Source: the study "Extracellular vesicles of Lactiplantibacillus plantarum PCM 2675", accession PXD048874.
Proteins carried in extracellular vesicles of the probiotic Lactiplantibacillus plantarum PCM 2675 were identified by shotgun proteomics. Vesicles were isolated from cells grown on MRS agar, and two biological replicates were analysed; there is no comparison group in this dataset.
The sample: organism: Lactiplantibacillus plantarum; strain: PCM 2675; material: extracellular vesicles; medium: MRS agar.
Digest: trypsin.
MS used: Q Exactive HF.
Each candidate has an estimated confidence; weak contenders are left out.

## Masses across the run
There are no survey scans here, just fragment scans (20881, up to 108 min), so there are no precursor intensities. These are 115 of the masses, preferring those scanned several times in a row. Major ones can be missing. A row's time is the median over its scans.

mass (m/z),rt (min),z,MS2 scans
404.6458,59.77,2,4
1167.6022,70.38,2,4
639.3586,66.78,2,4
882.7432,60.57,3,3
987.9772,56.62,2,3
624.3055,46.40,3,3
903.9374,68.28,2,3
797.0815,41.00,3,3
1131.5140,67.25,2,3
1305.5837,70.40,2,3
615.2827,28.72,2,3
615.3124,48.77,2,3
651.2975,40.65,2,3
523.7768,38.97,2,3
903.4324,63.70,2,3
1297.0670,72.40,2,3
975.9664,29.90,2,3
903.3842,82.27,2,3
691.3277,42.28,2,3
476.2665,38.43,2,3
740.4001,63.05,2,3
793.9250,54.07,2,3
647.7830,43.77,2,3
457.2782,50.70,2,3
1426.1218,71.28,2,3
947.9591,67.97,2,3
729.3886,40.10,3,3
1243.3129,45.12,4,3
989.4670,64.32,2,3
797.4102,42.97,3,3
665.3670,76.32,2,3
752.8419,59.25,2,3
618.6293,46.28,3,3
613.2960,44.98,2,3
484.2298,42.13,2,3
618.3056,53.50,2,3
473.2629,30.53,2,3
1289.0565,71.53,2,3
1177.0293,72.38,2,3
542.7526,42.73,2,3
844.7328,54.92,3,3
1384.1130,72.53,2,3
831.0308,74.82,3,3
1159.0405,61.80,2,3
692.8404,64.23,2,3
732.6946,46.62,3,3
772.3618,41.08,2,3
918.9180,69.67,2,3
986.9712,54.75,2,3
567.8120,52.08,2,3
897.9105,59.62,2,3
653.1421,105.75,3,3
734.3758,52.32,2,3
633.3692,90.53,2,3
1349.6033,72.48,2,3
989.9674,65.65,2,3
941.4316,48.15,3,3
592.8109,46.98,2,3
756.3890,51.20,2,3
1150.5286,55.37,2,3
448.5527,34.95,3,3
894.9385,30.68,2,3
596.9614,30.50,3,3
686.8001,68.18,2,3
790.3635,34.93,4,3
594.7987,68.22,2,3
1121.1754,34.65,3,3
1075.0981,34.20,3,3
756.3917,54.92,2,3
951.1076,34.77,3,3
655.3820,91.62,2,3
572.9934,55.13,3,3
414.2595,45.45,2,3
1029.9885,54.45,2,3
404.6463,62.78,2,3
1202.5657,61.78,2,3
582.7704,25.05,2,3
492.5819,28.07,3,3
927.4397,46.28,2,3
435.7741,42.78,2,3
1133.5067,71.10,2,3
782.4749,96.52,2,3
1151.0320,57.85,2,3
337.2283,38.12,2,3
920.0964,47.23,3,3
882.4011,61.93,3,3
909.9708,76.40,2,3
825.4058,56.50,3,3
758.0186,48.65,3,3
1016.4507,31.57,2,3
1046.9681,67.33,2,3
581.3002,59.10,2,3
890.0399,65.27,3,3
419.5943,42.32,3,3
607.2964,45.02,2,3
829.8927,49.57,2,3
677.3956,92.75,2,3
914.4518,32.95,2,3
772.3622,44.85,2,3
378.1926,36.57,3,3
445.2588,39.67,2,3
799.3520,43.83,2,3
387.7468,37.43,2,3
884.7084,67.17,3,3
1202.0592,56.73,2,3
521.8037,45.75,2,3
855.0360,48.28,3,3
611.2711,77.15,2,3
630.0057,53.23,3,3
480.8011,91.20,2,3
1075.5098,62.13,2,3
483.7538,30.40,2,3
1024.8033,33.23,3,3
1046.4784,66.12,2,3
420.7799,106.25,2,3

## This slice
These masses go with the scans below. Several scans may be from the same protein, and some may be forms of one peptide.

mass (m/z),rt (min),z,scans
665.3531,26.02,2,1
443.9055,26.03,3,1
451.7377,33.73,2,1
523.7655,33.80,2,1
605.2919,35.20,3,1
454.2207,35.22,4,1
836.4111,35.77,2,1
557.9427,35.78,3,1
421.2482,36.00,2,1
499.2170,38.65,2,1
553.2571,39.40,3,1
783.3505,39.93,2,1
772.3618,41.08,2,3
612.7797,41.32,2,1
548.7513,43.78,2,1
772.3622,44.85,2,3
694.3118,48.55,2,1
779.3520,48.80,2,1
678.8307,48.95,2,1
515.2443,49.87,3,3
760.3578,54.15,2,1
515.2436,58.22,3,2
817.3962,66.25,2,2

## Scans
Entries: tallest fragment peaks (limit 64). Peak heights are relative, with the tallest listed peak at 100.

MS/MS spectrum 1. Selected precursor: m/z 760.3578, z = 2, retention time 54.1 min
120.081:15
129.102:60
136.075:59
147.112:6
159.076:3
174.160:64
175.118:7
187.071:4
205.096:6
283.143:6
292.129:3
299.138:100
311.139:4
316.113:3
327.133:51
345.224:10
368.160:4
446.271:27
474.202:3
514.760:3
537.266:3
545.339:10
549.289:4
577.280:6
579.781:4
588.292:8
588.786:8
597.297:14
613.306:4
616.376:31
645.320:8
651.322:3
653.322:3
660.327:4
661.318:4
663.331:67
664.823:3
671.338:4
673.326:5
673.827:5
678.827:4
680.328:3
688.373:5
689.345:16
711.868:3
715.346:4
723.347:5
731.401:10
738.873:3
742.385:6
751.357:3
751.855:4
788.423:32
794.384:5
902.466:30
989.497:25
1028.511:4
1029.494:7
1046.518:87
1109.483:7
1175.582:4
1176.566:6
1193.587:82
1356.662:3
Best match: YYFGSNGDAISGLR
Conf.: 0.90
Source protein: a variant or close relative of Lysozyme (Lp19_1202, A0A165RVQ5, Lactiplantibacillus plantarum)
Identified fragments: a2 = 299.138, y11 = 1046.518, y12 = 1193.587, imm. Y = 136.075, b2 = 327.133, y8 = 788.423, y6 = 616.376, y9 = 902.466, y10 = 989.497, imm. F = 120.081, y12 2+ = 597.297, y5 = 545.339, y7 = 731.401, y3 = 345.224, y12-H2O 2+ = 588.292, y12-NH3 2+ = 588.786, y1 = 175.118, y11-NH3 = 1029.494, internal YF-CO = 283.143, y12-NH3 = 1176.566, internal FG = 205.096, internal YFG = 368.160, y13 2+ = 678.827, y12-H2O = 1175.582, y11-H2O = 1028.511, internal YF = 311.139, internal DA = 187.071, prec-H2O 2+ 13C = 751.855, y13 = 1356.662, internal FGS = 292.129, b3 = 474.202, prec-H2O 2+ = 751.357, y11-H2O 2+ = 514.760, internal DA-CO = 159.076

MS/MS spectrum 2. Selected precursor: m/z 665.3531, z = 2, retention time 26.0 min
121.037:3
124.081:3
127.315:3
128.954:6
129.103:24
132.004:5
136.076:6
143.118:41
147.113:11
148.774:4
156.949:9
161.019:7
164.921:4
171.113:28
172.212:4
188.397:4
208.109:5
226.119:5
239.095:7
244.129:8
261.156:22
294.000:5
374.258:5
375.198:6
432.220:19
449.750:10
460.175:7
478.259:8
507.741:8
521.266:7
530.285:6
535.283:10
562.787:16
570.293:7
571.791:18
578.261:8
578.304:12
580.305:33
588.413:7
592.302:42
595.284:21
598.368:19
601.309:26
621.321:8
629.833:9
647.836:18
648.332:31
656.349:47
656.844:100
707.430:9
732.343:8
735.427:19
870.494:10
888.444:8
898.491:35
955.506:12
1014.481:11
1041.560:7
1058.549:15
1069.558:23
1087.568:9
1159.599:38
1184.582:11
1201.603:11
Best match: AISGLRHYGNNK
Conf.: 0.99
Source protein: a variant or close relative of Lysozyme (Lp19_1202, A0A165RVQ5, Lactiplantibacillus plantarum)
Identified fragments: prec-NH3 2+ = 656.844, prec-H2O 2+ = 656.349, b11 2+ = 592.302, internal GL-CO = 143.118, b8 = 898.491, internal GL = 171.113, y1-H2O = 129.103, b10 = 1069.558, y2 = 261.156, y5 = 595.284, b6 = 598.368, y4 = 432.220, b7 = 735.427, y9 = 1058.549, b9 = 955.506, y1 = 147.113, b8 2+ = 449.750, a8 = 870.494, b10 2+ = 535.283, a7 = 707.430, y11 2+ = 629.833, y11-NH3 2+ = 621.321, b9 2+ = 478.259, y7 = 888.444, y6 = 732.343, y2-NH3 = 244.129, y5-NH3 = 578.261, a10 = 1041.560, y9-NH3 2+ = 521.266, y3 = 375.198, imm. Y = 136.076

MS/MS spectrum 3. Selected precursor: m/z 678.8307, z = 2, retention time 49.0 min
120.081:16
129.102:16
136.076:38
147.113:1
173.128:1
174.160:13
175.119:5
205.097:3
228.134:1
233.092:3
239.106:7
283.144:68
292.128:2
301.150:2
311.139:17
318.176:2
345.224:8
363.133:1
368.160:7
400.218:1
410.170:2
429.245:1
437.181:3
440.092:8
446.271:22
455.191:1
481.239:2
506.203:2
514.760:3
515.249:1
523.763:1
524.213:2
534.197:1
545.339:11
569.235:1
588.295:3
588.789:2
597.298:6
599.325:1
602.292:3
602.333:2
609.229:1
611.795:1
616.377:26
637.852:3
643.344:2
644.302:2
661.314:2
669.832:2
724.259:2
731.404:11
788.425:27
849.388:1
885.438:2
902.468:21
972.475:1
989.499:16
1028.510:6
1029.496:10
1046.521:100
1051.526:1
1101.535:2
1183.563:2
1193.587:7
Against scan 1, the neutral mass is about 163.05 Da lighter. Shared peaks include that scan's y6, y7, y8, y9, y10, y11, y12 and y12 2+. Shifted by that mass: that scan's b3 to 311.139 (b2 here).
Best match: YFGSNGDAISGLR
Conf.: 0.99
Source protein: a variant or close relative of Lysozyme (Lp19_1202, A0A165RVQ5, Lactiplantibacillus plantarum)
Identified fragments: y11 = 1046.521, a2 = 283.144, imm. Y = 136.076, y8 = 788.425, y6 = 616.377, y9 = 902.468, b2 = 311.139, imm. F = 120.081, y10 = 989.499, y5 = 545.339, y7 = 731.404, y11-NH3 = 1029.496, y3 = 345.224, b3 = 368.160, y12 = 1193.587, y12 2+ = 597.298, y11-H2O = 1028.510, y1 = 175.119, y12-H2O 2+ = 588.295, y11-H2O 2+ = 514.760, b4-H2O = 437.181, internal FG = 205.097, internal FGS = 292.128, y9-NH3 = 885.438, y12-NH3 2+ = 588.789, b7-NH3 = 724.259, y10-NH3 = 972.475, b4 = 455.191, y11-NH3 2+ = 515.249, y11 2+ = 523.763, b6-NH3 = 609.229, b5 = 569.235

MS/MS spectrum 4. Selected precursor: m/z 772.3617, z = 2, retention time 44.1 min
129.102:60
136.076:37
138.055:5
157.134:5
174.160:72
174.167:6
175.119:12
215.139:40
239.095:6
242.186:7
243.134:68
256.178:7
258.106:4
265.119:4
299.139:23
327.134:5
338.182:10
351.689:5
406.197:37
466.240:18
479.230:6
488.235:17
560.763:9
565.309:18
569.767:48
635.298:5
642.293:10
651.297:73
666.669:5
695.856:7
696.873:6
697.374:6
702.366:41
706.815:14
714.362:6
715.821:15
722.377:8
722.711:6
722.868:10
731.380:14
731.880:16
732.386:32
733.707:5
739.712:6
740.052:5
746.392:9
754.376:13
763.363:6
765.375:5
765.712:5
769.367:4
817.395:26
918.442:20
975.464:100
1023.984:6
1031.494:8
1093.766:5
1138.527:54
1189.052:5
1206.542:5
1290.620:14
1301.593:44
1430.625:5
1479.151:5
Best match: LEYYGTDHVQYR
Conf.: 0.99
Source protein: Lysozyme (Lp19_1202, A0A165RVQ5, Lactiplantibacillus plantarum)
Identified fragments: y8 = 975.464, y10 2+ = 651.297, b2 = 243.134, y9 = 1138.527, y9 2+ = 569.767, y10 = 1301.593, y5 = 702.366, a2 = 215.139, b3 = 406.197, imm. Y = 136.076, y6 = 817.395, internal YY-CO = 299.139, y7 = 918.442, y3 = 466.240, y4 = 565.309, y8 2+ = 488.235, y11 2+ = 715.821, y11-H2O 2+ = 706.815, y1 = 175.119, y10-H2O 2+ = 642.293, y2 = 338.182, y9-H2O 2+ = 560.763, prec-H2O 2+ = 763.363, y8-H2O 2+ = 479.230, y11 = 1430.625, internal YY = 327.134, b10 = 1206.542

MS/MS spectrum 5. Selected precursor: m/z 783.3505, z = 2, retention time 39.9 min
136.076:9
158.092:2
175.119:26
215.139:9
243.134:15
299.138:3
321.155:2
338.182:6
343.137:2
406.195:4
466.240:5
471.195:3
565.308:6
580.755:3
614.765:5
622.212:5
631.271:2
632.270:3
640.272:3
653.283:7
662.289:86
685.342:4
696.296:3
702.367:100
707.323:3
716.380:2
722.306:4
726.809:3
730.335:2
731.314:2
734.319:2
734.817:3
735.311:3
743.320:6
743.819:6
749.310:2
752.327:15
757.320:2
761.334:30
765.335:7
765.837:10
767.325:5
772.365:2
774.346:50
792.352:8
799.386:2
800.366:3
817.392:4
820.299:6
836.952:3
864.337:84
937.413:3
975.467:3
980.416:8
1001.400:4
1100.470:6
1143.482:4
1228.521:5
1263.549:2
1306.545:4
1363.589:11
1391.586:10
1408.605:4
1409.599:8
Best match: unassigned

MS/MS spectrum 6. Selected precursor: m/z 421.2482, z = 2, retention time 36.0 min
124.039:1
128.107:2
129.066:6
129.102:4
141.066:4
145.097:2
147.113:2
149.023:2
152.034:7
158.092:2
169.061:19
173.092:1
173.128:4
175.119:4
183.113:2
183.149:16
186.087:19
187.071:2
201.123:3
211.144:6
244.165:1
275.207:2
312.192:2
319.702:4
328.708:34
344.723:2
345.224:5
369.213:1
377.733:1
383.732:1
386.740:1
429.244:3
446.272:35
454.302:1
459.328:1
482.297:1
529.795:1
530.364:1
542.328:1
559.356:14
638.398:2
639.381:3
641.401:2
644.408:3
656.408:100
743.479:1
Best match: GQPITGLR
Conf.: 0.99
Source protein: Lysozyme (Lp19_1202, A0A165RVQ5, Lactiplantibacillus plantarum)
Identified fragments: y6 = 656.408, y4 = 446.272, y6 2+ = 328.708, b2 = 186.087, b2-NH3 = 169.061, internal PI-CO = 183.149, y5 = 559.356, internal PI = 211.144, y3 = 345.224, y6-H2O 2+ = 319.702, y1 = 175.119, y6-NH3 = 639.381, y4-NH3 = 429.244, a2 = 158.092, y6-H2O = 638.398, internal PIT = 312.192, y5-NH3 = 542.328, internal PITG = 369.213, y7-H2O 2+ = 383.732, internal PITGL = 482.297

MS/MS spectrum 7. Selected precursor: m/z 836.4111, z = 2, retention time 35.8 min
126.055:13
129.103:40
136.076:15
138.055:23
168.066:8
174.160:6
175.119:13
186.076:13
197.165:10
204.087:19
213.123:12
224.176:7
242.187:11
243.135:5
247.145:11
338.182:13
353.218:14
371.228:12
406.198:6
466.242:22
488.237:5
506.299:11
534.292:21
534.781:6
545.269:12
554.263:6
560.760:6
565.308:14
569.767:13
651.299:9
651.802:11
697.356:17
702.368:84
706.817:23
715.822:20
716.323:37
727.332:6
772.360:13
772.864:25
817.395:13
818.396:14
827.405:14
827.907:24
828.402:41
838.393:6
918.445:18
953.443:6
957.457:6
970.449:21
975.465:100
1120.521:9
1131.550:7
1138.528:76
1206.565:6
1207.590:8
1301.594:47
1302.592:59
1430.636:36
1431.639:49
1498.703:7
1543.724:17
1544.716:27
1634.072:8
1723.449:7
Relative to scan 4, this peptide measures about 128.10 Da heavier. Shared peaks include scan 4's y8, y8 2+, y9, y9 2+, y10, y10 2+, y11 and y11 2+. Moved by the same mass: scan 4's b2 to 371.228 (b3 here), b3 to 534.292 (b4 here).
Best match: KLEYYGTDHVQYR
Conf.: 0.99
Source protein: Lysozyme (Lp19_1202, A0A165RVQ5, Lactiplantibacillus plantarum)
Identified fragments: y8 = 975.465, y5 = 702.368, y9 = 1138.528, y10 13C = 1302.592, y11 13C = 1431.639, y10 = 1301.594, prec-H2O 2+ 13C2 = 828.402, y11 = 1430.636, y12 13C = 1544.716, prec-H2O 2+ 13C = 827.907, y11-H2O 2+ = 706.817, y3 = 466.242, b8 = 970.449, b4 = 534.292, y11 2+ = 715.822, y7 = 918.445, y12 = 1543.724, b5 = 697.356, imm. Y = 136.076, b3-H2O = 353.218, prec-H2O 2+ = 827.405, y4 = 565.308, y1 = 175.119, y2 = 338.182, y12 2+ = 772.360, y6 = 817.395, y9 2+ = 569.767, b3 = 371.228, y10 2+ 13C = 651.802, b2 = 242.187, a4 = 506.299, y10 2+ = 651.299, y9-H2O = 1120.521, b2-H2O = 224.176, b7-NH3 = 838.393, internal LEY = 406.198, y8-H2O = 957.457, y9-H2O 2+ = 560.760, b9 2+ = 554.263, internal LE = 243.135, y8 2+ = 488.237

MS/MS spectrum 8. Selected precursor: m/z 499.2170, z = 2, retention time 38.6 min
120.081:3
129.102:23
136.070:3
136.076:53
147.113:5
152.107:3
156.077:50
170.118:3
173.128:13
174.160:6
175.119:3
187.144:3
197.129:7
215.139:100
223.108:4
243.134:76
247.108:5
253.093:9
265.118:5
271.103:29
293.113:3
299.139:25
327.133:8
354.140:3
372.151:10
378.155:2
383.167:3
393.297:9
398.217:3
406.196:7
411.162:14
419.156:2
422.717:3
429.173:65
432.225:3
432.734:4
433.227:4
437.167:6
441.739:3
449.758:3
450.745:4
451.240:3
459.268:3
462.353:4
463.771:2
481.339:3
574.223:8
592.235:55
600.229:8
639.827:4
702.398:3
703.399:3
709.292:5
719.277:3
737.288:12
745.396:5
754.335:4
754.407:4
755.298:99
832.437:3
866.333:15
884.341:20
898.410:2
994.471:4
Compared with scan 4, this peptide measures about 546.29 Da lighter. The peaks in common include scan 4's b2 and b3. Shifted by that mass: scan 4's y5 to 156.077 (y1 here), y6 to 271.103 (y2 here), y7 to 372.151 (y3 here), y8 to 429.173 (y4 here), y9 to 592.235 (y5 here).
Best match: LEYYGTDH
Conf.: 0.99
Source protein: Lysozyme (Lp19_1202, A0A165RVQ5, Lactiplantibacillus plantarum)
Identified fragments: a2 = 215.139, y6 = 755.298, b2 = 243.134, y4 = 429.173, y5 = 592.235, imm. Y = 136.076, y1 = 156.077, y2 = 271.103, internal YY-CO = 299.139, y7 = 884.341, y7-H2O = 866.333, y4-H2O = 411.162, y6-H2O = 737.288, y3 = 372.151, y2-H2O = 253.093, internal YY = 327.133, y5-H2O = 574.223, b3 = 406.196, internal YGTD = 437.167, internal EY-CO = 265.118, internal EY = 293.113, y3-H2O = 354.140, y6 2+ = 378.155

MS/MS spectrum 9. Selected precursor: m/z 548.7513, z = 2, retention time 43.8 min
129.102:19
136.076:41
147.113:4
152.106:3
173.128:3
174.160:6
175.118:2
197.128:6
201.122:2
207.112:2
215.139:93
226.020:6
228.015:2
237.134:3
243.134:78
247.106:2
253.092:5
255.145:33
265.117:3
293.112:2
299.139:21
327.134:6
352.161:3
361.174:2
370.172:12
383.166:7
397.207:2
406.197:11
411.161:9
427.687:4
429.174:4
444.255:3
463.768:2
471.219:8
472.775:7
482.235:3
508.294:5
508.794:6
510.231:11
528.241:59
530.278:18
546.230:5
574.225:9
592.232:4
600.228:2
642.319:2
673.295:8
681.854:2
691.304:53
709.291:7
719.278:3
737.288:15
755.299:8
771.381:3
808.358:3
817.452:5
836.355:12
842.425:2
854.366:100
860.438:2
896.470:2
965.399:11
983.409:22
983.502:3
Against scan 8, the neutral mass is about 99.07 Da heavier. Shared peaks include that scan's b2 and b3. Moved by the same mass: scan 8's y1 to 255.145 (y2 here), y2 to 370.172 (y3 here), y3 to 471.219 (y4 here), y4 to 528.241 (y5 here), y5 to 691.304 (y6 here).
Best match: LEYYGTDHV
Conf.: 0.99
Source protein: Lysozyme (Lp19_1202, A0A165RVQ5, Lactiplantibacillus plantarum)
Identified fragments: y7 = 854.366, a2 = 215.139, b2 = 243.134, y5 = 528.241, y6 = 691.304, imm. Y = 136.076, y2 = 255.145, y8 = 983.409, internal YY-CO = 299.139, y7-H2O = 836.355, y3 = 370.172, y5-H2O = 510.231, y8-H2O = 965.399, b3 = 406.197, internal GTDH = 411.161, y4 = 471.219, y6-H2O = 673.295, internal YY = 327.134, internal DH = 253.092, y7 2+ = 427.687, y3-H2O = 352.161, internal EY-CO = 265.117, y2-H2O = 237.134, internal EY = 293.112

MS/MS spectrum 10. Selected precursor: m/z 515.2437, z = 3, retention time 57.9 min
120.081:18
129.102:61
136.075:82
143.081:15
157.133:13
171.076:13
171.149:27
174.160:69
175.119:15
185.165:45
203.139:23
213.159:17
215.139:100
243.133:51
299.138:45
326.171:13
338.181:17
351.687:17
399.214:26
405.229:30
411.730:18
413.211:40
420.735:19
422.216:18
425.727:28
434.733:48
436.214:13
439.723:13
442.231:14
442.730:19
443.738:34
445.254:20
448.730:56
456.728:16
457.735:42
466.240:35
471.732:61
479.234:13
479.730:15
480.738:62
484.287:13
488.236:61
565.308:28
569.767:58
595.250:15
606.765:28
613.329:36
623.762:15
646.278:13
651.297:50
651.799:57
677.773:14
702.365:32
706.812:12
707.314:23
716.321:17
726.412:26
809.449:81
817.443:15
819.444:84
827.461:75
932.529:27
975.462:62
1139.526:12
Same neutral mass as scan 4, in a different charge state, but 14 min later. Shared peaks include that scan's y2, y3, y4, y5, y8, y8 2+, y9 2+ and y10 2+.
Best match: LEYYGTDHVQYR
Conf.: 0.99
Source protein: Lysozyme (Lp19_1202, A0A165RVQ5, Lactiplantibacillus plantarum)
Identified fragments: a2 = 215.139, imm. Y = 136.075, y8 = 975.462, y8 2+ = 488.236, y9 2+ = 569.767, y10 2+ 13C = 651.799, b2 = 243.133, y10 2+ = 651.297, y3 = 466.240, y5 = 702.365, y4 = 565.308, y5 2+ = 351.687, y2 = 338.181, y1 = 175.119, y8-H2O 2+ = 479.234, y11-H2O 2+ = 706.812

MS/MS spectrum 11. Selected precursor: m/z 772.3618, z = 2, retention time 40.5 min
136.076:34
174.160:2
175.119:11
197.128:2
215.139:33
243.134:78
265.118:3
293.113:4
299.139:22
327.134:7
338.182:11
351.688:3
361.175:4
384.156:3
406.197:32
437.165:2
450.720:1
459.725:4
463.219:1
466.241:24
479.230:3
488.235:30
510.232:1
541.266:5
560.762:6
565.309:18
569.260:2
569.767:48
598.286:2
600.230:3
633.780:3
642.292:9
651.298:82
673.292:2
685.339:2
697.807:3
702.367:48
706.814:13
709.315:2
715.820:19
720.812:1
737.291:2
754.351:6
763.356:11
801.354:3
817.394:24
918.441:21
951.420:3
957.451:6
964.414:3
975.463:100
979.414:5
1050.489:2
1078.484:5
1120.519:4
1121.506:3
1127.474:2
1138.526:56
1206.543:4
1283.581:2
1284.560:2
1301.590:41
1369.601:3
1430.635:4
Same precursor as scan 4, but 4 min earlier. Recurring here: that scan's y8, y8 2+, y9, y9 2+, y10, y10 2+, y11 and y11 2+.
Best match: LEYYGTDHVQYR
Conf.: 0.99
Source protein: Lysozyme (Lp19_1202, A0A165RVQ5, Lactiplantibacillus plantarum)
Identified fragments: y8 = 975.463, y10 2+ = 651.298, b2 = 243.134, y9 = 1138.526, y5 = 702.367, y9 2+ = 569.767, y10 = 1301.590, imm. Y = 136.076, a2 = 215.139, b3 = 406.197, y8 2+ = 488.235, y3 = 466.241, y6 = 817.394, internal YY-CO = 299.139, y7 = 918.441, y11 2+ = 715.820, y4 = 565.309, y11-H2O 2+ = 706.814, y2 = 338.182, prec-H2O 2+ = 763.356, y1 = 175.119, y10-H2O 2+ = 642.292, internal YY = 327.134, y8-H2O = 957.451, y9-H2O 2+ = 560.762, b9 = 1078.484, a4 = 541.266, b8 = 979.414, y9-H2O = 1120.519, b10 = 1206.543, y11 = 1430.635, internal EY = 293.113, y7 2+ = 459.725, internal EY-CO = 265.118, y8-H2O 2+ = 479.230, y9-NH3 = 1121.506, internal YYG = 384.156, a8 = 951.420, b11 = 1369.601, y10-NH3 = 1284.560, internal YGTD = 437.165, y10-H2O = 1283.581, y5-NH3 = 685.339, b4 = 569.260, b6-H2O = 709.315, a9 = 1050.489, y7-H2O 2+ = 450.720

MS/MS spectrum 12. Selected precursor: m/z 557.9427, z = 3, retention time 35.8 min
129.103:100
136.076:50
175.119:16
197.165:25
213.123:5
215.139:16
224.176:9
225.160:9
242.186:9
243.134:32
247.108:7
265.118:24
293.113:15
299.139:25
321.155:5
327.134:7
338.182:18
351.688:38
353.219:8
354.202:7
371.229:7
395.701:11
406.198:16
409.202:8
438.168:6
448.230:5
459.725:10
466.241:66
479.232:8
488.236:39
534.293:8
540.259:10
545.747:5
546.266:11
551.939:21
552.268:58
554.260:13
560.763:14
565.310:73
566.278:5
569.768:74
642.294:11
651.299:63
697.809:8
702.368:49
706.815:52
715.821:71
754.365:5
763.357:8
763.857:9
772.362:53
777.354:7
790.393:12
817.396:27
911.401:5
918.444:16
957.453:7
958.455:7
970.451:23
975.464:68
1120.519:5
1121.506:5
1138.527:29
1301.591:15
The same neutral mass as scan 7, at another charge and at about the same time. The peaks in common include scan 7's y8, y8 2+, y9, y9 2+, y10, y10 2+, y11 2+ and y12 2+.
Best match: KLEYYGTDHVQYR
Conf.: 0.99
Source protein: Lysozyme (Lp19_1202, A0A165RVQ5, Lactiplantibacillus plantarum)
Identified fragments: y9 2+ = 569.768, y4 = 565.310, y11 2+ = 715.821, y8 = 975.464, y3 = 466.241, y10 2+ = 651.299, prec-NH3 3+ = 552.268, y12 2+ = 772.362, y11-H2O 2+ = 706.815, imm. Y = 136.076, y5 = 702.368, y8 2+ = 488.236, y5 2+ = 351.688, internal LE = 243.134, y9 = 1138.527, y6 = 817.396, internal YY-CO = 299.139, internal EY-CO = 265.118, b8 = 970.451, prec-H2O 3+ = 551.939, y2 = 338.182, y1 = 175.119, y7 = 918.444, internal LEY = 406.198, internal LE-CO = 215.139, internal EY = 293.113, y10 = 1301.591, y9-H2O 2+ = 560.763, b9 2+ = 554.260, y10-H2O 2+ = 642.294, y7 2+ = 459.725, b2-NH3 = 225.160, y12-H2O 2+ 13C = 763.857, b2 = 242.186, b2-H2O = 224.176, b3-H2O = 353.219, y12-H2O 2+ = 763.357, b4 = 534.293, y6 2+ = 409.202, y8-H2O 2+ = 479.232, b3-NH3 = 354.202, b3 = 371.229, internal YY = 327.134, y8-H2O 13C = 958.455, y8-H2O = 957.453, b9-NH3 2+ = 545.747, y9-NH3 = 1121.506, y2-NH3 = 321.155, y3-H2O = 448.230, y9-H2O = 1120.519

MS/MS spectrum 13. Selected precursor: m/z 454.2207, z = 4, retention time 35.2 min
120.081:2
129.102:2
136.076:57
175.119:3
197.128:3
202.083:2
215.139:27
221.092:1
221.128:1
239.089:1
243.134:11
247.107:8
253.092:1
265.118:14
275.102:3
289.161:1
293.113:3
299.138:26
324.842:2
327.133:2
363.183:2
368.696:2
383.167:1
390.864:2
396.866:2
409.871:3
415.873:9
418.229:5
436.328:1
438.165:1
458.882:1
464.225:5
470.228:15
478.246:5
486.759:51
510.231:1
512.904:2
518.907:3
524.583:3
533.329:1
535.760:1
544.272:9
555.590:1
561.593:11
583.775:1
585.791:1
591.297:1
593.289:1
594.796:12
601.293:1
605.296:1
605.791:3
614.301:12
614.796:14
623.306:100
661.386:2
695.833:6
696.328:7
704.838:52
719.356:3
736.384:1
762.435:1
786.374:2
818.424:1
Compared with scan 10, the neutral mass is about 270.14 Da heavier. Recurring here: scan 10's b2 and y1. Shifted by that mass, divided by the ion's charge: that scan's y3 to 736.384 (y5 here), y5 2+ to 486.759 (y7 2+ here), y8 2+ to 623.306 (y10 2+ here), y9 2+ to 704.838 (y11 2+ here), y10 2+ to 786.374 (y12 2+ here).
Best match: LEYYGTDHVQYRNR
Conf.: 0.99
Source protein: Lysozyme (Lp19_1202, A0A165RVQ5, Lactiplantibacillus plantarum)
Identified fragments: y10 2+ = 623.306, imm. Y = 136.076, y11 2+ = 704.838, y7 2+ = 486.759, a2 = 215.139, internal YY-CO = 299.138, y11 3+ = 470.228, y10-NH3 2+ = 614.796, internal EY-CO = 265.118, y9 2+ = 594.796, y10-H2O 2+ = 614.301, b2 = 243.134, y10 3+ = 415.873, y8 2+ = 544.272, y11-NH3 2+ = 696.328, y11-H2O 2+ = 695.833, y6 2+ = 418.229, y7-NH3 2+ = 478.246, y12 3+ = 524.583, y1 = 175.119, y5-NH3 = 719.356, internal EY = 293.113, internal EY-H2O = 275.102, y9 3+ = 396.866, y12 2+ = 786.374, internal YY = 327.133, y8 3+ = 363.183, y5 2+ = 368.696, y7 3+ = 324.842, y6-NH3 = 818.424, y5 = 736.384, y8-NH3 2+ = 535.760, y9-H2O 2+ = 585.791, y4-NH3 = 591.297, internal YG = 221.092, internal DH = 253.092, y2 = 289.161

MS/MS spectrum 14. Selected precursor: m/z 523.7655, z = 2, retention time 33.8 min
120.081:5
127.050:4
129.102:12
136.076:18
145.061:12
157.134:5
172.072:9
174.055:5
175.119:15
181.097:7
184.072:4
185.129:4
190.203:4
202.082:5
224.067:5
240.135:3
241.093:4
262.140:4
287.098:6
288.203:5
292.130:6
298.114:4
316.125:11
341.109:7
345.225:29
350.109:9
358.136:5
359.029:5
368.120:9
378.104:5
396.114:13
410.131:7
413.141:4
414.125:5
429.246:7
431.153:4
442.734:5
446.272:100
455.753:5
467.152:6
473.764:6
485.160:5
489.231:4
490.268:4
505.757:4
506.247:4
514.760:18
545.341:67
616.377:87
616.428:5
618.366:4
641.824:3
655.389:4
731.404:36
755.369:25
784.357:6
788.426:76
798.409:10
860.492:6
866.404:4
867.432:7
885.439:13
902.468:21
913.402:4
Compared with scan 3, the neutral mass is about 310.13 Da lighter. Recurring here: scan 3's y1, y3, y5, y6, y7, y8 and y9. Moved by the same mass: that scan's b4 to 145.061 (b2 here).
Best match: GSNGDAISGLR
Conf.: 0.99
Source protein: a variant or close relative of Lysozyme (Lp19_1202, A0A165RVQ5, Lactiplantibacillus plantarum)
Identified fragments: y6 = 616.377, y8 = 788.426, y5 = 545.341, y7 = 731.404, y3 = 345.225, y9 = 902.468, prec-H2O 2+ = 514.760, y1 = 175.119, y9-NH3 = 885.439, b2 = 145.061, b4 = 316.125, internal NG = 172.072, internal NGD = 287.098, b5-NH3 = 414.125, internal AI-CO = 157.134, y2 = 288.203, internal NGDA = 358.136, b6-NH3 = 485.160, y9-H2O 2+ = 442.734, internal SN = 202.082, b3-H2O = 241.093, internal SN-H2O = 184.072, internal AI = 185.129, b5-H2O = 413.141, b5 = 431.153, b2-H2O = 127.050, b4-H2O = 298.114

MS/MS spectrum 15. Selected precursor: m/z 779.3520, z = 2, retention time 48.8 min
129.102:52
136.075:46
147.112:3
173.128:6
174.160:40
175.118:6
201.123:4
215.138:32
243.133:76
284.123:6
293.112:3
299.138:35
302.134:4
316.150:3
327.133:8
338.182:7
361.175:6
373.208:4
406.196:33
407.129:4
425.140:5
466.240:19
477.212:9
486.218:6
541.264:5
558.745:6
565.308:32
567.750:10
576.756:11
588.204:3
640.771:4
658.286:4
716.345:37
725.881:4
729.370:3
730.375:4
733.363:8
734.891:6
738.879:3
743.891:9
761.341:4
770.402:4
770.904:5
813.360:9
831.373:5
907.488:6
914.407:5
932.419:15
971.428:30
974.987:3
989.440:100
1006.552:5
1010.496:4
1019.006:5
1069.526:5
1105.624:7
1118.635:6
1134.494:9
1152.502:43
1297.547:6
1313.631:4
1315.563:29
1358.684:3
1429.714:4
Best match: LEYYGN[Deamidated]DHVQYR
Conf.: 0.95
Source protein: a variant or close relative of Lysozyme (Lp19_1202, A0A165RVQ5, Lactiplantibacillus plantarum)
Identified fragments: y8 = 989.440, b2 = 243.133, imm. Y = 136.075, y9 = 1152.502, internal YY-CO = 299.138, b3 = 406.196, y4 = 565.308, a2 = 215.138, y8-H2O = 971.428, y10 = 1315.563, y3 = 466.240, y7 = 932.419, y9 2+ = 576.756, y9-H2O 2+ = 567.750, y9-H2O = 1134.494, internal YY = 327.133, y2 = 338.182, y1 = 175.118, y10-H2O = 1297.547, y8-H2O 2+ = 486.218, internal GN[Deamidated]DH = 425.140, y7-H2O = 914.407, y10 2+ = 658.286, internal EY = 293.112

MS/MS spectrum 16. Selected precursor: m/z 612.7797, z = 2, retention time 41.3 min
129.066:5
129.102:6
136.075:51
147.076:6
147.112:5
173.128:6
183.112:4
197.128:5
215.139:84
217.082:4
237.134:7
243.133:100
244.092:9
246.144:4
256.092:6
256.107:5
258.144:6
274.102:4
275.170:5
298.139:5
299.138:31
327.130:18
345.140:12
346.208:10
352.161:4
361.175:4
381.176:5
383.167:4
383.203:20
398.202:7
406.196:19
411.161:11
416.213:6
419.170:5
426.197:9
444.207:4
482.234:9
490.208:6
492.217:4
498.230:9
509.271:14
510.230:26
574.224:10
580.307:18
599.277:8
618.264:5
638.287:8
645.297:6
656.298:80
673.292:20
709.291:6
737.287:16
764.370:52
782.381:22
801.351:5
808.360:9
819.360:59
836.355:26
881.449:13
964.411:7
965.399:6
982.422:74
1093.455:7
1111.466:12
Against scan 9, the neutral mass is about 128.06 Da heavier. Shared peaks include that scan's b2 and b3. Moved by the same mass: scan 9's y2 to 383.203 (y3 here), y3 to 498.230 (y4 here), y4 to 599.277 (y5 here), y5 to 656.298 (y6 here), y6 to 819.360 (y7 here).
Best match: LEYYGTDHVQ
Conf.: 0.99
Source protein: Lysozyme (Lp19_1202, A0A165RVQ5, Lactiplantibacillus plantarum)
Identified fragments: b2 = 243.133, a2 = 215.139, y6 = 656.298, y8 = 982.422, y7 = 819.360, imm. Y = 136.075, y3 = 383.203, b3 = 406.196, y9 = 1111.466, internal GTDH = 411.161, y4 = 498.230, y5 = 599.277, y6-H2O = 638.287, internal HV = 237.134, y9-H2O = 1093.455, y8-H2O = 964.411, b8 2+ = 490.208, y8-NH3 = 965.399, internal GTD-H2O = 256.092, y1 = 147.076, y1-H2O = 129.066, y7-H2O = 801.351, internal GTD = 274.102, internal TD = 217.082, y2 = 246.144, internal DHV = 352.161

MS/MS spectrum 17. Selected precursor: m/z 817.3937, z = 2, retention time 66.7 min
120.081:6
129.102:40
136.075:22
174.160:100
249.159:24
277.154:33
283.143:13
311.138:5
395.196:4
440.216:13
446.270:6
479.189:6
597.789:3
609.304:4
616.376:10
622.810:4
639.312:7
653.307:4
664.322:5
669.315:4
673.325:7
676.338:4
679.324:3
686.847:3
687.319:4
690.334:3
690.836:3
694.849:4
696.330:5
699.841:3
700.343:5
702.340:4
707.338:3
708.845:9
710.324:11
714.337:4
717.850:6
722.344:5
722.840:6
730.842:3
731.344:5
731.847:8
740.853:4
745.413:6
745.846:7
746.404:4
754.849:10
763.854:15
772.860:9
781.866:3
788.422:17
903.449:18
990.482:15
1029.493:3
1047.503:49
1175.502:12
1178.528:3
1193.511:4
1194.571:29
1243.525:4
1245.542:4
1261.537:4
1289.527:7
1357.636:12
Best match: LYYFGSN[Deamidated]GDAISGLR
Conf.: 0.99
Source protein: a variant or close relative of Lysozyme (Lp19_1202, A0A165RVQ5, Lactiplantibacillus plantarum)
Identified fragments: y11 = 1047.503, b2 = 277.154, y12 = 1194.571, a2 = 249.159, imm. Y = 136.075, y9 = 903.449, y8 = 788.422, y10 = 990.482, b3 = 440.216, y13 = 1357.636, y6 = 616.376, imm. F = 120.081, b6 = 731.344, y13 2+ = 679.324, y11-H2O = 1029.493, y12 2+ = 597.789

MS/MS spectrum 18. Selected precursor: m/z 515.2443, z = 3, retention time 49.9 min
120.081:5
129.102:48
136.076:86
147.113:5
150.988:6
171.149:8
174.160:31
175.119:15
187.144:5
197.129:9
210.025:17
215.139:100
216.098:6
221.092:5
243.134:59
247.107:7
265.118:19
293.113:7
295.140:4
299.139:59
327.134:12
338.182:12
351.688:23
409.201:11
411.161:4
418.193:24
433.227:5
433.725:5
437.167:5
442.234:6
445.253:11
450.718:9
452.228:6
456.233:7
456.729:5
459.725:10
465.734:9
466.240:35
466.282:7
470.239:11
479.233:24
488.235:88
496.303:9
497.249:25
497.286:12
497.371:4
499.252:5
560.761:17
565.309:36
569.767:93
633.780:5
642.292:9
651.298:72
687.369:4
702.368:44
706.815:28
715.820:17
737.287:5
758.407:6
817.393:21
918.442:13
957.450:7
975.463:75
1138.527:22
The same precursor as scan 10, but 8 min earlier. The peaks in common include scan 10's y3, y4, y5, y5 2+, y8, y8 2+, y9 2+ and y10 2+.
Best match: LEYYGTDHVQYR
Conf.: 0.99
Source protein: Lysozyme (Lp19_1202, A0A165RVQ5, Lactiplantibacillus plantarum)
Identified fragments: a2 = 215.139, y9 2+ = 569.767, y8 2+ = 488.235, imm. Y = 136.076, y8 = 975.463, y10 2+ = 651.298, internal YY-CO = 299.139, b2 = 243.134, y5 = 702.368, y4 = 565.309, y3 = 466.240, y11-H2O 2+ = 706.815, y8-H2O 2+ = 479.233, y5 2+ = 351.688, y9 = 1138.527, y6 = 817.393, internal EY-CO = 265.118, y11 2+ = 715.820, y9-H2O 2+ = 560.761, y1 = 175.119, y7 = 918.442, y2 = 338.182, internal YY = 327.134, y6 2+ = 409.201, y7 2+ = 459.725, y10-H2O 2+ = 642.292, y7-H2O 2+ = 450.718, internal EY = 293.113, y8-H2O = 957.450, internal YG = 221.092, internal YGTD = 437.167, internal GTDH = 411.161

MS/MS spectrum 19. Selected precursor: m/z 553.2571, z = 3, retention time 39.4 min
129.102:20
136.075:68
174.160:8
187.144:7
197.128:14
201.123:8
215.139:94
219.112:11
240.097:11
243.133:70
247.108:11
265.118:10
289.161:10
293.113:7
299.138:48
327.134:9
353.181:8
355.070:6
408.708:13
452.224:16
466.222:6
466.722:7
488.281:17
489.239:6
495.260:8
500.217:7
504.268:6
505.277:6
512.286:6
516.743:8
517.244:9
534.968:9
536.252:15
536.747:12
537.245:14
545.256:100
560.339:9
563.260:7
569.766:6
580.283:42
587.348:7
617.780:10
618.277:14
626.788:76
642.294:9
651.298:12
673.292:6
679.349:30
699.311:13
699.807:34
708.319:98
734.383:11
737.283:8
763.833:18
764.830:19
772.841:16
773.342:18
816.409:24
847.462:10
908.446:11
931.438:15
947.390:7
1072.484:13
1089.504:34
Relative to scan 18, the neutral mass is about 114.04 Da heavier. The peaks in common include scan 18's b2. Shifted by that mass: scan 18's y1 to 289.161 (y2 here), y2 to 452.224 (y3 here), y3 to 580.283 (y4 here), y4 to 679.349 (y5 here), y5 to 816.409 (y6 here).
Best match: LEYYGTDHVQYRN
Conf.: 0.99
Source protein: Lysozyme (Lp19_1202, A0A165RVQ5, Lactiplantibacillus plantarum)
Identified fragments: y9 2+ = 545.256, y11 2+ = 708.319, a2 = 215.139, y10 2+ = 626.788, b2 = 243.133, imm. Y = 136.075, internal YY-CO = 299.138, y4 = 580.283, y9 = 1089.504, y11-NH3 2+ = 699.807, y5 = 679.349, y6 = 816.409, y12-H2O 2+ = 763.833, y12 2+ 13C = 773.342, y3 = 452.224, y12 2+ = 772.841, y9-H2O 2+ = 536.252, y7 = 931.438, y9-NH3 2+ 13C = 537.245, y10-NH3 2+ = 618.277, y9-NH3 = 1072.484, y6 2+ = 408.708, y11-H2O 2+ = 699.311, y9-NH3 2+ = 536.747, y2 = 289.161, y10-H2O 2+ = 617.780, internal EY-CO = 265.118, internal YY = 327.134, y8 2+ 13C = 517.244, y8 2+ = 516.743, y4-NH3 = 563.260, y7 2+ 13C = 466.722, internal EY = 293.113, y7 2+ = 466.222

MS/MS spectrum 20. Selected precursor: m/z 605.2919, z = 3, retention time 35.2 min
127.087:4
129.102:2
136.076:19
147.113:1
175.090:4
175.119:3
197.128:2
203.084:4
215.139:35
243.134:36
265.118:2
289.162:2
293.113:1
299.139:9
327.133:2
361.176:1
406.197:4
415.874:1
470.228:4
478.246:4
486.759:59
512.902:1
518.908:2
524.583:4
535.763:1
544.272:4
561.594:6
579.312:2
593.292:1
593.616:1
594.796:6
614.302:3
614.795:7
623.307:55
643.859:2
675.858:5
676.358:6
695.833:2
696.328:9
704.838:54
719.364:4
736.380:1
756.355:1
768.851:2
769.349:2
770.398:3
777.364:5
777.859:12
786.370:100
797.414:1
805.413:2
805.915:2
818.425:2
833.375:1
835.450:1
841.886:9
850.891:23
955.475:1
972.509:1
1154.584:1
The same neutral mass as scan 13, in a different charge state and at about the same time. Shared peaks include scan 13's y7 2+, y8 2+, y9 2+, y10 2+, y11 2+, y11 3+, y12 2+ and y12 3+.
Best match: LEYYGTDHVQYRNR
Conf.: 0.99
Source protein: Lysozyme (Lp19_1202, A0A165RVQ5, Lactiplantibacillus plantarum)
Identified fragments: y12 2+ = 786.370, y7 2+ = 486.759, y10 2+ = 623.307, y11 2+ = 704.838, b2 = 243.134, a2 = 215.139, y13 2+ = 850.891, imm. Y = 136.076, y12-NH3 2+ = 777.859, y11-NH3 2+ = 696.328, internal YY-CO = 299.139, y13-H2O 2+ = 841.886, y10-NH3 2+ = 614.795, y9 2+ = 594.796, y12-H2O 2+ = 777.364, b3 = 406.197, y8 2+ = 544.272, y12 3+ = 524.583, y11 3+ = 470.228, y7-NH3 2+ = 478.246, y5-NH3 = 719.364, y10-H2O 2+ = 614.302, y1 = 175.119, y11-H2O 2+ = 695.833, internal EY-CO = 265.118, y6-NH3 = 818.425, internal YY = 327.133, y2 = 289.162, y7 = 972.509, internal EY = 293.113, y6 = 835.450, y8-NH3 2+ = 535.763, y5 = 736.380

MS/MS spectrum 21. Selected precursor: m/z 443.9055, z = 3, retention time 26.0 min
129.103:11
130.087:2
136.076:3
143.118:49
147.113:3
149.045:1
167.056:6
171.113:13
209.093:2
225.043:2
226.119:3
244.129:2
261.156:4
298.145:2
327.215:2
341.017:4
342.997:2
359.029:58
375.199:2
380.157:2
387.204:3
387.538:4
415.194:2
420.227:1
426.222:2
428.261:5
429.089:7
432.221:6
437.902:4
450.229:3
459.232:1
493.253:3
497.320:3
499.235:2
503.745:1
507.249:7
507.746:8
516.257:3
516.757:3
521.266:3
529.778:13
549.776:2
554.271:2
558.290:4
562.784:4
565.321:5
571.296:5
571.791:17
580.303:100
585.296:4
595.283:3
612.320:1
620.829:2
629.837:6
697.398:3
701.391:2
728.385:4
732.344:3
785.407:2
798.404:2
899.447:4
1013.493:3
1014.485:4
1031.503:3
The same neutral mass as scan 2, in a different charge state and at about the same time. Recurring here: scan 2's y1, y2, y3, y4, y5, y6 and y11 2+.
Best match: AISGLRHYGNNK
Conf.: 0.90
Source protein: a variant or close relative of Lysozyme (Lp19_1202, A0A165RVQ5, Lactiplantibacillus plantarum)
Identified fragments: y9 2+ = 529.778, y1-H2O = 129.103, y11 2+ = 629.837, y4 = 432.221, y2 = 261.156, prec-H2O 3+ = 437.902, y1 = 147.113, imm. Y = 136.076, y5 = 595.283, y9-NH3 2+ = 521.266, y6 = 732.344, y1-NH3 = 130.087, y3 = 375.199, y11-H2O 2+ = 620.829, y2-NH3 = 244.129, y4-NH3 = 415.194, y5 2+ = 298.145, y11 3+ = 420.227

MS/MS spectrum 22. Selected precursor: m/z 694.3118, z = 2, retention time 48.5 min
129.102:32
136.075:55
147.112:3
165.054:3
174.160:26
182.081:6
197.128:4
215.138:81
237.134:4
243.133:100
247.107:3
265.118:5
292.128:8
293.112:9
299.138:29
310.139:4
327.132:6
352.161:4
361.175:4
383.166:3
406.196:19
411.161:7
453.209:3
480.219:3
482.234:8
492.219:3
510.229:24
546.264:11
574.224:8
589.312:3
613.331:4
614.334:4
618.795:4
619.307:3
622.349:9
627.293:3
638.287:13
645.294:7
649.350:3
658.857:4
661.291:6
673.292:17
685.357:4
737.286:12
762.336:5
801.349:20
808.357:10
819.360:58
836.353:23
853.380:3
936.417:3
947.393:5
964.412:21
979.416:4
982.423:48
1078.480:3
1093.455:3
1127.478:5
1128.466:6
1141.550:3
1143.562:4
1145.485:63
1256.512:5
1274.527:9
Compared with scan 4, this peptide measures about 156.10 Da lighter. Recurring here: scan 4's b2 and b3. Shifted by that mass: that scan's y2 to 182.081 (y1 here), y3 to 310.139 (y2 here), y5 to 546.264 (y4 here), y6 to 661.291 (y5 here), y7 to 762.336 (y6 here).
Best match: LEYYGTDHVQY
Conf.: 0.99
Source protein: Lysozyme (Lp19_1202, A0A165RVQ5, Lactiplantibacillus plantarum)
Identified fragments: b2 = 243.133, a2 = 215.138, y9 = 1145.485, y7 = 819.360, imm. Y = 136.075, y8 = 982.423, internal YY-CO = 299.138, y8-H2O = 964.412, y7-H2O = 801.349, b3 = 406.196, y4 = 546.264, y10 = 1274.527, y2-NH3 = 293.112, y2-H2O = 292.128, internal GTDH = 411.161, internal YY = 327.132, y1 = 182.081, y5 = 661.291, y9-NH3 = 1128.466, y10-H2O = 1256.512, y9-H2O = 1127.478, y6 = 762.336, y2 = 310.139, b8 = 979.416, internal HV = 237.134, internal DHV = 352.161, b9 = 1078.480, internal DHVQ = 480.219, internal TDHV = 453.209

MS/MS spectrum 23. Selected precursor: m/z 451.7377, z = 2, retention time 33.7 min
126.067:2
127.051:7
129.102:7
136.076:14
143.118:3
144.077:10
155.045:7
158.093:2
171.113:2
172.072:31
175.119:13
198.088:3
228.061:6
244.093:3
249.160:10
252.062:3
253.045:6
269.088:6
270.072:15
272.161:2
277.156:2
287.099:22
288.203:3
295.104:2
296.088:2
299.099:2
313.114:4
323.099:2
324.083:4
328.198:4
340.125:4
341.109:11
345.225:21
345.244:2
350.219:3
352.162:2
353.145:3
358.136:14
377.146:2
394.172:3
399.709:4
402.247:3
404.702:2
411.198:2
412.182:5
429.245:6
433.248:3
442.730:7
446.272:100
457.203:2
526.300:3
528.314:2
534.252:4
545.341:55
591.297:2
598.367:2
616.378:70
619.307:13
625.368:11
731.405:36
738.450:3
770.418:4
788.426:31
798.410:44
Compared with scan 14, the neutral mass is about 144.06 Da lighter. Shared peaks include that scan's y1, y2, y3, y5, y6, y7 and y8. Moved by the same mass: that scan's b4 to 172.072 (b2 here), b5 to 287.099 (b3 here).
Best match: NGDAISGLR
Conf.: 0.99
Source protein: a variant or close relative of Lysozyme (Lp19_1202, A0A165RVQ5, Lactiplantibacillus plantarum)
Identified fragments: y6 = 616.378, y5 = 545.341, y7 = 731.405, b2 = 172.072, y8 = 788.426, b3 = 287.099, y3 = 345.225, b3-NH3 = 270.072, b4 = 358.136, y1 = 175.119, b4-NH3 = 341.109, a2 = 144.077, b2-NH3 = 155.045, prec-H2O 2+ = 442.730, b3-H2O = 269.088, y3-NH3 = 328.198, b4-H2O = 340.125, y8-H2O = 770.418, internal GDA = 244.093, y2 = 288.203, internal GL-CO = 143.118, internal GL = 171.113, internal AIS = 272.161, y6-H2O = 598.367, y1-NH3 = 158.093, y5-NH3 = 528.314

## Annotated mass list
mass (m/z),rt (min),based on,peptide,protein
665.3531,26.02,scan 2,AISGLRHYGNNK,a variant or close relative of Lysozyme (A0A165RVQ5)
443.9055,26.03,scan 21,AISGLRHYGNNK,a variant or close relative of Lysozyme (A0A165RVQ5)
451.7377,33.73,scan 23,NGDAISGLR,a variant or close relative of Lysozyme (A0A165RVQ5)
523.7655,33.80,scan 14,GSNGDAISGLR,a variant or close relative of Lysozyme (A0A165RVQ5)
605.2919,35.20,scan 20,LEYYGTDHVQYRNR,Lysozyme (A0A165RVQ5)
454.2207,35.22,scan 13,LEYYGTDHVQYRNR,Lysozyme (A0A165RVQ5)
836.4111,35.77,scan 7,KLEYYGTDHVQYR,Lysozyme (A0A165RVQ5)
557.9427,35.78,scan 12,KLEYYGTDHVQYR,Lysozyme (A0A165RVQ5)
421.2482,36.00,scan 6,GQPITGLR,Lysozyme (A0A165RVQ5)
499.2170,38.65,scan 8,LEYYGTDH,Lysozyme (A0A165RVQ5)
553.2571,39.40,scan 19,LEYYGTDHVQYRN,Lysozyme (A0A165RVQ5)
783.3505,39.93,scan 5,unknown,-
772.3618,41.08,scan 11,LEYYGTDHVQYR,Lysozyme (A0A165RVQ5)
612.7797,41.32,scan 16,LEYYGTDHVQ,Lysozyme (A0A165RVQ5)
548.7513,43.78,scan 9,LEYYGTDHV,Lysozyme (A0A165RVQ5)
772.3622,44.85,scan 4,LEYYGTDHVQYR,Lysozyme (A0A165RVQ5)
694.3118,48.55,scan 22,LEYYGTDHVQY,Lysozyme (A0A165RVQ5)
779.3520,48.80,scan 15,LEYYGN[Deamidated]DHVQYR,a variant or close relative of Lysozyme (A0A165RVQ5)
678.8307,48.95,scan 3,YFGSNGDAISGLR,a variant or close relative of Lysozyme (A0A165RVQ5)
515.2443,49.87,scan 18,LEYYGTDHVQYR,Lysozyme (A0A165RVQ5)
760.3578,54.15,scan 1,YYFGSNGDAISGLR,a variant or close relative of Lysozyme (A0A165RVQ5)
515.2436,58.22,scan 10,LEYYGTDHVQYR,Lysozyme (A0A165RVQ5)
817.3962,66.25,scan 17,LYYFGSN[Deamidated]GDAISGLR,a variant or close relative of Lysozyme (A0A165RVQ5)

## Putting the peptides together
- Scans 1, 2, 3, 4, 6, 7, 8, 9, 10, 11, 12, 13, 14, 15, 16, 17, 18, 19, 20, 21, 22 and 23: 16 peptides of Lysozyme (Lp19_1202, A0A165RVQ5, Lactiplantibacillus plantarum) or of its close relatives.